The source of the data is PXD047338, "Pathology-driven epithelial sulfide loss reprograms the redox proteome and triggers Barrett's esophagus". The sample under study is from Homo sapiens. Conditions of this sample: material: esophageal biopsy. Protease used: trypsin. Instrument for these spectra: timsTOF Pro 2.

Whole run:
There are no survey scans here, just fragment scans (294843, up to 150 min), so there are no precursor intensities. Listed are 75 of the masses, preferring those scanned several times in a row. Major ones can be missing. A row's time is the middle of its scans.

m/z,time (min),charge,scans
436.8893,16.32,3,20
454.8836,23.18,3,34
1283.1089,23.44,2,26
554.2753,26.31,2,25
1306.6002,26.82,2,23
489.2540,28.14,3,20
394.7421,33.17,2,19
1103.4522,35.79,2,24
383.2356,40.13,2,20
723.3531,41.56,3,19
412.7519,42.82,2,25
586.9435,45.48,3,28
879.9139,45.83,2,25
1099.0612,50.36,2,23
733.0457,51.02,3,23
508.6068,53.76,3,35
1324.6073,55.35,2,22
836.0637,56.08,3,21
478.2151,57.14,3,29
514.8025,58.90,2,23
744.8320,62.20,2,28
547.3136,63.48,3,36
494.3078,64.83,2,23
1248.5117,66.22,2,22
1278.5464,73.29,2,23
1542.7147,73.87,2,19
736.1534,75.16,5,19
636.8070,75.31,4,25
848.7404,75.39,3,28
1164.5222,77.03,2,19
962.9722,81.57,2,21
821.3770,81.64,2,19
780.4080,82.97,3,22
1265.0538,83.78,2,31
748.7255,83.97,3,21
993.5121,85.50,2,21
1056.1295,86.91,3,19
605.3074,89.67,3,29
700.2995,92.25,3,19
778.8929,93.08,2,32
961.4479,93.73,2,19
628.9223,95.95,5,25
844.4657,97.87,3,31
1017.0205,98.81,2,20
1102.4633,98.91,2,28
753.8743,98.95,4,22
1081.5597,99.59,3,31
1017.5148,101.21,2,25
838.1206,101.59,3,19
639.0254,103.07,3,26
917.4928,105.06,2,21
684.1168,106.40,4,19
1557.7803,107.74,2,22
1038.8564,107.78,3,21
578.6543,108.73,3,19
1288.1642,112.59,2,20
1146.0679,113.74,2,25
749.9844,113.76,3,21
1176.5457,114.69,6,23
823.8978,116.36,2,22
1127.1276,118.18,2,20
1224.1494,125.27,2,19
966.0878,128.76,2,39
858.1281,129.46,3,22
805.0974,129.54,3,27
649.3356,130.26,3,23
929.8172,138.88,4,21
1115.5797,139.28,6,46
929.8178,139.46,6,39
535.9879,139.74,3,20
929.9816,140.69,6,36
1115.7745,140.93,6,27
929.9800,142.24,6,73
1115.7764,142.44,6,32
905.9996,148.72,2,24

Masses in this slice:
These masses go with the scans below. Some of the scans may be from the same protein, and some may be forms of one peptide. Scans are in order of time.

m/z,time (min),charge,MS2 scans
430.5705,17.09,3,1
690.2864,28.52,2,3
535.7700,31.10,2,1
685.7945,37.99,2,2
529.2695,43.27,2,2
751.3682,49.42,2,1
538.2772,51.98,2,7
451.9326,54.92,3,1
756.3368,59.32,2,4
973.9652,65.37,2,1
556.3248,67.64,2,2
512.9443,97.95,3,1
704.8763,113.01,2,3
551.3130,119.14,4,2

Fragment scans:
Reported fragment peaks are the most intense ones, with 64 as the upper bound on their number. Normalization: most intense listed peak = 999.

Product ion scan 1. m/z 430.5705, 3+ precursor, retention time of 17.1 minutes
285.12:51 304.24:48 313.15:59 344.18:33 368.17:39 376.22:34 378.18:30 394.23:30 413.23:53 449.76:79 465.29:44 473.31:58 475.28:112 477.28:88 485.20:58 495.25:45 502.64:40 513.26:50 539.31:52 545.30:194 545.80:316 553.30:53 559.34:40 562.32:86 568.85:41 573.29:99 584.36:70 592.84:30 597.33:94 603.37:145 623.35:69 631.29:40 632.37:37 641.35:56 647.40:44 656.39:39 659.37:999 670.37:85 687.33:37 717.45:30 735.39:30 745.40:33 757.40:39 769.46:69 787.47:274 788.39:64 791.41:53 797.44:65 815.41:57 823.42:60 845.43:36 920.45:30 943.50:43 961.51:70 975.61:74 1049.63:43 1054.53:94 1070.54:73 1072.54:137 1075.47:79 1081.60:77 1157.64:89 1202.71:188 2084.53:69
Marked peaks: 376.22 -> y4+, 394.23 -> y8++, 449.76 -> y9-NH3++, 475.28 -> y5+, 513.26 -> b11-NH3++, 545.30 -> y11++, 562.32 -> y6+, 592.84 -> y12-H2O++, 641.35 -> y7-H2O+, 659.37 -> y7+, 769.46 -> y8-H2O+, 787.47 -> y8+
Hits:
1. SLSSQKPSVGATK [0.99]

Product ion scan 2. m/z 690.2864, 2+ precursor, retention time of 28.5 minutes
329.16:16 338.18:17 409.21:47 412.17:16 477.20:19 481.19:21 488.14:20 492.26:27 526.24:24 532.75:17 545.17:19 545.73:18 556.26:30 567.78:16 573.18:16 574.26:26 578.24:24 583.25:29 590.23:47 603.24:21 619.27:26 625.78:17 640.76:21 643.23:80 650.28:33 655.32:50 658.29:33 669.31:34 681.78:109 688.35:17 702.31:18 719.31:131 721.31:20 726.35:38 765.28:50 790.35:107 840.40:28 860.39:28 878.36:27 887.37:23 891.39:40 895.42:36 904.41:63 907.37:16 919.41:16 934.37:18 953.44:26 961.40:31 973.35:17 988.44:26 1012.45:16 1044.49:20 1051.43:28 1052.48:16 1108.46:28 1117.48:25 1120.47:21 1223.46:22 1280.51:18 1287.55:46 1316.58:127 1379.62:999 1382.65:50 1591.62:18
Marked peaks: 338.18 -> y2+, 409.21 -> y3+, 492.26 -> y4-CH4SO+, 556.26 -> y4+, 590.23 -> b6+, 603.24 -> y10-H2O++, 640.76 -> y11++, 655.32 -> y5-CH4SO+, 658.29 -> p-CH4SO++, 681.78 -> p-NH3++, 719.31 -> y5+, 726.35 -> y6-CH4SO+, 790.35 -> y6+, 840.40 -> y7-CH4SO+, 887.37 -> y7-NH3+, 904.41 -> y7+, 1051.43 -> y8+, 1108.46 -> y9+, 1223.46 -> y10+, 1280.51 -> y11+
Hits:
1. VGDGM[+15.9949]NAYM[+15.9949]AYR [0.99]

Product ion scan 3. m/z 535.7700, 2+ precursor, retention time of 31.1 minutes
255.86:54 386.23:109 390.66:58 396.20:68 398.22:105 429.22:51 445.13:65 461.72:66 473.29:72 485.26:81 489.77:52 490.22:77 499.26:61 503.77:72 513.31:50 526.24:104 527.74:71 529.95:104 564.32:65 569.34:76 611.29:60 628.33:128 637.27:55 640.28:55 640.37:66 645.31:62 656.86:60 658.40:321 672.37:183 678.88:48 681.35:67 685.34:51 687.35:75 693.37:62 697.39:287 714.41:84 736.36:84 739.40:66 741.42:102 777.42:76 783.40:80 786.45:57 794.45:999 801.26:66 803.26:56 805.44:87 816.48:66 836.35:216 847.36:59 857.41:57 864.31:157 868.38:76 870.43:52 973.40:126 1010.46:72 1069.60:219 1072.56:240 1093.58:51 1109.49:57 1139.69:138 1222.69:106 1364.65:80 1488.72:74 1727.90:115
Marked peaks: 569.34 -> y5+, 640.37 -> y6+, 697.39 -> y7+, 777.42 -> y8-NH3+, 794.45 -> y8+
Hits:
1. EM[+15.9949]PGAPSPLR [0.90]

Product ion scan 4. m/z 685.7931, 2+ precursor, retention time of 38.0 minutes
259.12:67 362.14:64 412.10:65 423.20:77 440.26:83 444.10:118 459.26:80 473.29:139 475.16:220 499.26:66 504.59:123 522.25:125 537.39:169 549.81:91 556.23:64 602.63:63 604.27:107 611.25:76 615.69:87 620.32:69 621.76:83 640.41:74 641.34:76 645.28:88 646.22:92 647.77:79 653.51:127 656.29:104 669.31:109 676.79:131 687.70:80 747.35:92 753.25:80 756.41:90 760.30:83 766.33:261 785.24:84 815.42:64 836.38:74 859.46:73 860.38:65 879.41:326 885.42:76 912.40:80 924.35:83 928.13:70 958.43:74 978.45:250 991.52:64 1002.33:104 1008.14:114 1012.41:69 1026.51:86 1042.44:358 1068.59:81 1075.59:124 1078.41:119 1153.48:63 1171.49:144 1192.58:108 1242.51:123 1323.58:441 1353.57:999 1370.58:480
Marked peaks: 621.76 -> y10++, 676.79 -> p-H2O++, 766.33 -> y6+, 879.41 -> y7+, 1042.44 -> y8+, 1078.41 -> b9-NH3+, 1153.48 -> y9-H2O+, 1171.49 -> y9+, 1242.51 -> y10+, 1370.58 -> p+
Hits:
1. QAEM[+31.9898]LDDLM[+15.9949]EK [0.90]

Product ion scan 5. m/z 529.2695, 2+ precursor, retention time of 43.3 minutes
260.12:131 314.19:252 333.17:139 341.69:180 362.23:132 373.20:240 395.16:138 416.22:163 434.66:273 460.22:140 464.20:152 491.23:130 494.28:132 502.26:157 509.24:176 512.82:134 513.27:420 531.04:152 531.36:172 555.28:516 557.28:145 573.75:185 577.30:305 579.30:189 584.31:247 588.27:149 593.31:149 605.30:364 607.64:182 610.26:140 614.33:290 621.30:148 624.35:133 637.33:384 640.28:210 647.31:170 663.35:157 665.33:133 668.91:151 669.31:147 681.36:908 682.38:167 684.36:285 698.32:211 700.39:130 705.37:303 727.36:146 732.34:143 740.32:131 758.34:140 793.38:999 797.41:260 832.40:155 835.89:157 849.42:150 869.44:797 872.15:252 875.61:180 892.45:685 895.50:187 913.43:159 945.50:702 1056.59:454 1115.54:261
Marked peaks: 260.12 -> b3+, 502.26 -> b5+, 637.33 -> a6+, 647.31 -> b6-H2O+, 665.33 -> b6+, 684.36 -> y5+, 793.38 -> b7+, 869.44 -> y7+, 892.45 -> b8+
Hits:
1. STANKYQVF [0.99]

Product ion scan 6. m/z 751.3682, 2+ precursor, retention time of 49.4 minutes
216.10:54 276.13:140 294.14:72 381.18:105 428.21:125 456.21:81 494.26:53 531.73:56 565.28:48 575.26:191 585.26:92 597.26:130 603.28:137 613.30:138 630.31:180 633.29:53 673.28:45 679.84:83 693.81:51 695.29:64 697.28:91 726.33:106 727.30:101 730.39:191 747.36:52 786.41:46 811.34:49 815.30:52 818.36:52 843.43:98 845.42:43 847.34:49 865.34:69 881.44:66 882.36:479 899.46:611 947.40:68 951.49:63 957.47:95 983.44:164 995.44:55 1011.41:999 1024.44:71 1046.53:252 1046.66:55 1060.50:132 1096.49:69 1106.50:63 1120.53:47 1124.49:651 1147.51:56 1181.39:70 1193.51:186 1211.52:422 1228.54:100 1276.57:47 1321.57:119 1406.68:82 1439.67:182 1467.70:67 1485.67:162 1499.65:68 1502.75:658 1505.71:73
Marked peaks: 428.21 -> a5+, 456.21 -> b5+, 585.26 -> b6-H2O+, 603.28 -> b6+, 613.30 -> y6-NH3+, 881.44 -> y9-H2O+, 899.46 -> y9+, 1046.53 -> y10+
Hits:
1. SGPDVFPATPGSQNK [0.60]

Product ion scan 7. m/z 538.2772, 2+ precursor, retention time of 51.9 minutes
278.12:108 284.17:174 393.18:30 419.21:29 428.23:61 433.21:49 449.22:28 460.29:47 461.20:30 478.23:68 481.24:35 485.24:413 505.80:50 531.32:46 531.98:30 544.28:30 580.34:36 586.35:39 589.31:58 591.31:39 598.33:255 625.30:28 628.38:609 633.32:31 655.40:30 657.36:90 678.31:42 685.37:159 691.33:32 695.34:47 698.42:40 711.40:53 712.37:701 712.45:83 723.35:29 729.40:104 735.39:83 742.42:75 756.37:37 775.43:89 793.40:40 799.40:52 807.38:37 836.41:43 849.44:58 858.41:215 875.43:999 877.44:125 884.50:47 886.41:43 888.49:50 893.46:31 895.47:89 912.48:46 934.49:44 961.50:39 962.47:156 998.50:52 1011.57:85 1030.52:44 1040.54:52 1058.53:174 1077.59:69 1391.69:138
Marked peaks: 428.23 -> y4+, 461.20 -> b4-NH3+, 478.23 -> b4+, 485.24 -> y5+, 591.31 -> b5+, 598.33 -> y6+, 695.34 -> y7-NH3+, 712.37 -> y7+, 858.41 -> y8-NH3+, 875.43 -> y8+
Hits:
1. SLYNLGGHKS [0.99]

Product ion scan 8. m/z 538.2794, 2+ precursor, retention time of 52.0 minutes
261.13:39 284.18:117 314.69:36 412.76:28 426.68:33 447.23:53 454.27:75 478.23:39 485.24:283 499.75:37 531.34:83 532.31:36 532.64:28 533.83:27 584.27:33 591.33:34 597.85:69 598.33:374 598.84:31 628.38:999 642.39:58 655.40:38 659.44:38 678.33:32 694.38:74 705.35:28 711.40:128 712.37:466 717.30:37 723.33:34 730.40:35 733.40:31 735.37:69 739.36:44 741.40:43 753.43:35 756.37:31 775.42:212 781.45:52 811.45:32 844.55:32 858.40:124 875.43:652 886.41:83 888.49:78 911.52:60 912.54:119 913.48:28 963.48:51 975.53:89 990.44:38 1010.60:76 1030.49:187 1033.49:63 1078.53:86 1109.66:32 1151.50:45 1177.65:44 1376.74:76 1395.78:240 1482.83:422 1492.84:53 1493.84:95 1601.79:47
The same precursor as scan 7 and at about the same time. Shared peaks include that scan's b4+, y5+, y6+, y7+ and y8+.
Marked peaks: 478.23 -> b4+, 485.24 -> y5+, 591.33 -> b5+, 598.33 -> y6+, 705.35 -> b7+, 712.37 -> y7+, 858.40 -> y8-NH3+, 875.43 -> y8+
Hits:
1. SLYNLGGHKS [0.99]

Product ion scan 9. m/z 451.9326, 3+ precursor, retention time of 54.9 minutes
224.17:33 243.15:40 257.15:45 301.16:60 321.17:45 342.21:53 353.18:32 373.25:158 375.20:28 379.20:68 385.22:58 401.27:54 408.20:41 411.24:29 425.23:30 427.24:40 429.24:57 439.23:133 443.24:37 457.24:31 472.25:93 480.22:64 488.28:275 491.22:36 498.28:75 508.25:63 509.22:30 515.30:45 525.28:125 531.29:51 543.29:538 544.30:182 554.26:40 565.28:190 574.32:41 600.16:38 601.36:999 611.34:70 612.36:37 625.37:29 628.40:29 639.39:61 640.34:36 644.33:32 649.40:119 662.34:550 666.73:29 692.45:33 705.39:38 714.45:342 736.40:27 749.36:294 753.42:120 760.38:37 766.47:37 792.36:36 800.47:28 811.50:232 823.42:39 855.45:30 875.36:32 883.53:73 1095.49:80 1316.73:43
Marked peaks: 243.15 -> b2+, 373.25 -> y3+, 472.25 -> b5+, 488.28 -> y4+, 515.30 -> a6+, 525.28 -> b6-H2O+, 543.29 -> b6+, 601.36 -> y5+, 640.34 -> b7+, 714.45 -> y6+, 736.40 -> b8-NH3+, 753.42 -> b8+, 811.50 -> y7+
Hits:
1. NKTGAAPIIDVVR [0.99]

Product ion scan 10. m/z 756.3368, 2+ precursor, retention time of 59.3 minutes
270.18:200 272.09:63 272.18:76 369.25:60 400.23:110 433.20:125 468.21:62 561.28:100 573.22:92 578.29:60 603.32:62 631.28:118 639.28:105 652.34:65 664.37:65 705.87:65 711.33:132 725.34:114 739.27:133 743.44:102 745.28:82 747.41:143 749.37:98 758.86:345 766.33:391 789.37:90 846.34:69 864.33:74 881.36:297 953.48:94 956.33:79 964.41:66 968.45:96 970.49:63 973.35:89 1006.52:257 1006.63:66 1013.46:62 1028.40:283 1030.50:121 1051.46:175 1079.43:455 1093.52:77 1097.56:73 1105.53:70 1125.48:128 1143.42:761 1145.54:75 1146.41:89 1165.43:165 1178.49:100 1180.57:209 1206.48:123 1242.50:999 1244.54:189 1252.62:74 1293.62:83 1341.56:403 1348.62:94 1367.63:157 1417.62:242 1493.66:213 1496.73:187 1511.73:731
Marked peaks: 270.18 -> b3+, 369.25 -> b4+, 433.20 -> y3+, 766.33 -> y6+, 864.33 -> y7-NH3+, 881.36 -> y7+, 1028.40 -> y8+, 1079.43 -> y9-CH4SO+, 1143.42 -> y9+, 1178.49 -> y10-CH4SO+, 1242.50 -> y10+, 1341.56 -> y11+
Hits:
1. GLVVDM[+15.9949]DGFEEER [0.99]

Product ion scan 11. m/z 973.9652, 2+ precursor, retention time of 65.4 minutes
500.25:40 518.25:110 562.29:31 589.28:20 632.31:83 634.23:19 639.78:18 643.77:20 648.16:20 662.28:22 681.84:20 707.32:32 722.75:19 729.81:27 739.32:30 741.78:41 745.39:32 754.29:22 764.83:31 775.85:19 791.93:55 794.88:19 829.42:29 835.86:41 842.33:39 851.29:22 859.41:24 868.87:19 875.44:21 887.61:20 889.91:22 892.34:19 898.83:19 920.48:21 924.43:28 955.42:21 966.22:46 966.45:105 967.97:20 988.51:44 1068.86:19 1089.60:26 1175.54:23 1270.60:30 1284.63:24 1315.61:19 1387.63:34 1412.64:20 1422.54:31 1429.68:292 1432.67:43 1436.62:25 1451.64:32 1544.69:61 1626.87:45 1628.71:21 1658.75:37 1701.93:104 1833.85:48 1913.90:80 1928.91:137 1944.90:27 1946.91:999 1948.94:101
Marked peaks: 500.25 -> b4-H2O+, 518.25 -> b4+, 632.31 -> y6+, 745.39 -> y7+, 924.43 -> y16++, 1315.61 -> b11+, 1412.64 -> y13-NH3+, 1429.68 -> y13+, 1544.69 -> y14+
Hits:
1. VW[+3.9949]LDPNETNEIANANSR [0.40]

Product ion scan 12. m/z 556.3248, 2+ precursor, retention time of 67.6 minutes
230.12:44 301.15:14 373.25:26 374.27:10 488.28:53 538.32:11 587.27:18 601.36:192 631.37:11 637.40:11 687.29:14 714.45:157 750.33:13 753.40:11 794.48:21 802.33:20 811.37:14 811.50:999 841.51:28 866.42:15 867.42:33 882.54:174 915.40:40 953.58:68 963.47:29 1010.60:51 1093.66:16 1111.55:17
Against scan 9, this peptide measures about 242.14 Da lighter. The peaks in common include scan 9's y3+, y4+, y5+, y6+ and y7+. Moved by the same mass: that scan's b5+ to 230.12 (b3+ here), b6+ to 301.15 (b4+ here).
Marked peaks: 230.12 -> b3+, 301.15 -> b4+, 373.25 -> y3+, 488.28 -> y4+, 538.32 -> int(PIIDV), 601.36 -> y5+, 714.45 -> y6+, 794.48 -> y7-NH3+, 811.50 -> y7+, 882.54 -> y8+, 953.58 -> y9+, 1010.60 -> y10+
Hits:
1. TGAAPIIDVVR [0.99]

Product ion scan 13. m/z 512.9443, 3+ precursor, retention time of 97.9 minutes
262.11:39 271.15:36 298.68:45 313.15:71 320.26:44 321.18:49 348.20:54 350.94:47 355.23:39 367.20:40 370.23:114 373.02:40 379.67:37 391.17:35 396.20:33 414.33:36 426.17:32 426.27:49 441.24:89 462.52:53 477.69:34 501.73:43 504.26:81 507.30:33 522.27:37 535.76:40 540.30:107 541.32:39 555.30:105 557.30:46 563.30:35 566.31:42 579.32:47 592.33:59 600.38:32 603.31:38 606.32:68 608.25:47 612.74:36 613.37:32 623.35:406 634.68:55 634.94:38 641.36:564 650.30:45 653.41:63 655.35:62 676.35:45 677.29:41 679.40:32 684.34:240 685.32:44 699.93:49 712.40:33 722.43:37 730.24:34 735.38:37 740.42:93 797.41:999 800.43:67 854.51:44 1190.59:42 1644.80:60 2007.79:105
Marked peaks: 313.15 -> int(TPN), 321.18 -> b6++, 426.27 -> b4+, 441.24 -> y3+, 540.30 -> b5+, 555.30 -> y4+, 623.35 -> b6-H2O+, 641.36 -> b6+, 655.35 -> y11++, 684.34 -> y5+, 722.43 -> b7-H2O+, 740.42 -> b7+, 797.41 -> y6+
Hits:
1. KVTPNTVLENFFK [0.90]

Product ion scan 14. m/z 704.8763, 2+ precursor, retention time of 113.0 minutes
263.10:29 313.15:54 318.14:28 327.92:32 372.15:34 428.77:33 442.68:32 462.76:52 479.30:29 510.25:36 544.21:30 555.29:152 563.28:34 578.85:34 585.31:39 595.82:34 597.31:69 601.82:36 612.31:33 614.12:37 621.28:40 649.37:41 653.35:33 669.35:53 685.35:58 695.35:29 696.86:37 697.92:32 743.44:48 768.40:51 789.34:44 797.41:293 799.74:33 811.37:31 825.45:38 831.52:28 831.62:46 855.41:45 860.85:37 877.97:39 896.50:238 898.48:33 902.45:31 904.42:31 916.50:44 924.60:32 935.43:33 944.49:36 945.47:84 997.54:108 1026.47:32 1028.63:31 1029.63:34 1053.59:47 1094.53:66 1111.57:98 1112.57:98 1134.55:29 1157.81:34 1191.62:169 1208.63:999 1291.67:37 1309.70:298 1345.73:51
Marked peaks: 313.15 -> int(TPN), 555.29 -> y4+, 595.82 -> y10-H2O++, 797.41 -> y6+, 896.50 -> y7+, 997.54 -> y8+, 1094.53 -> y9-NH3+, 1111.57 -> y9+, 1112.57 -> y9+ iso1, 1191.62 -> y10-NH3+, 1208.63 -> y10+, 1291.67 -> y11-H2O+, 1309.70 -> y11+
Hits:
1. VTPNTVLENFFK [0.99]

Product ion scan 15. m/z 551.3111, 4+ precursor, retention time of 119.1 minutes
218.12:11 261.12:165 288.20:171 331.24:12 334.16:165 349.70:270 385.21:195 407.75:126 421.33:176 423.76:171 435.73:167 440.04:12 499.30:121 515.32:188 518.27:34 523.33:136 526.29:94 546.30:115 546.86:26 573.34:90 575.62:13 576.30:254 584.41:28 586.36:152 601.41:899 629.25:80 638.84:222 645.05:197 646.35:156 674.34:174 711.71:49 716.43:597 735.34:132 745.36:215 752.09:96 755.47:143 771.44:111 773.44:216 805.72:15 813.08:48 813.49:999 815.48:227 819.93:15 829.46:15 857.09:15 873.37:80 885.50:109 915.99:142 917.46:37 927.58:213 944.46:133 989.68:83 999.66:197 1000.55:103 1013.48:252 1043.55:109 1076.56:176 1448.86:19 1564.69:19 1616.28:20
Marked peaks: 288.20 -> y2+, 526.29 -> int(PDSLL), 601.41 -> y5+, 638.84 -> b11++, 716.43 -> y6+, 813.49 -> y7+
Hits:
1. KEKLDSVIEFSIPDSLLIR [0.90]

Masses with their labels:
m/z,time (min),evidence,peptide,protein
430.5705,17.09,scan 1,SLSSQKPSVGATK,MAST4
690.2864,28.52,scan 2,VGDGM[+15.9949]NAYM[+15.9949]AYR,SNX2
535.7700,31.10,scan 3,EM[+15.9949]PGAPSPLR,RASAL1
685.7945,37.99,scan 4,QAEM[+31.9898]LDDLM[+15.9949]EK,AK2
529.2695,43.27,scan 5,STANKYQVF,HDGF
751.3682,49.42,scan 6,SGPDVFPATPGSQNK (uncertain),"MAST4, if the peptide is right"
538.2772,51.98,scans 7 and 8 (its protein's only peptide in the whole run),SLYNLGGHKS,"KRT79 (or a close relative), a contaminant (rests on one peptide)"
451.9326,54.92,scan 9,NKTGAAPIIDVVR,RPL27A
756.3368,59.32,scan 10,GLVVDM[+15.9949]DGFEEER,AARS1
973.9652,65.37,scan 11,VW[+3.9949]LDPNETNEIANANSR (only a guess),"RPL19, if the peptide is right"
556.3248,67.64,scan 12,TGAAPIIDVVR,RPL27A
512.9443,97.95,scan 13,KVTPNTVLENFFK,CERS3
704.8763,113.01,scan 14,VTPNTVLENFFK,CERS3
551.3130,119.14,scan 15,KEKLDSVIEFSIPDSLLIR,AK2

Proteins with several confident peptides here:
- Scans 4 and 15: 2 peptides of Adenylate kinase 2, mitochondrial (AK2, P54819). These scans cover residues 107-117 and 119-137 of its 239 residues.
- Scans 9 and 12: 2 peptides of Large ribosomal subunit protein uL15 (RPL27A, P46776). These scans cover residues 93-105 of its 148 residues.
- Scans 13 and 14: 2 peptides of Ceramide synthase 3 (CERS3, Q8IU89). These scans cover residues 76-88 of its 383 residues.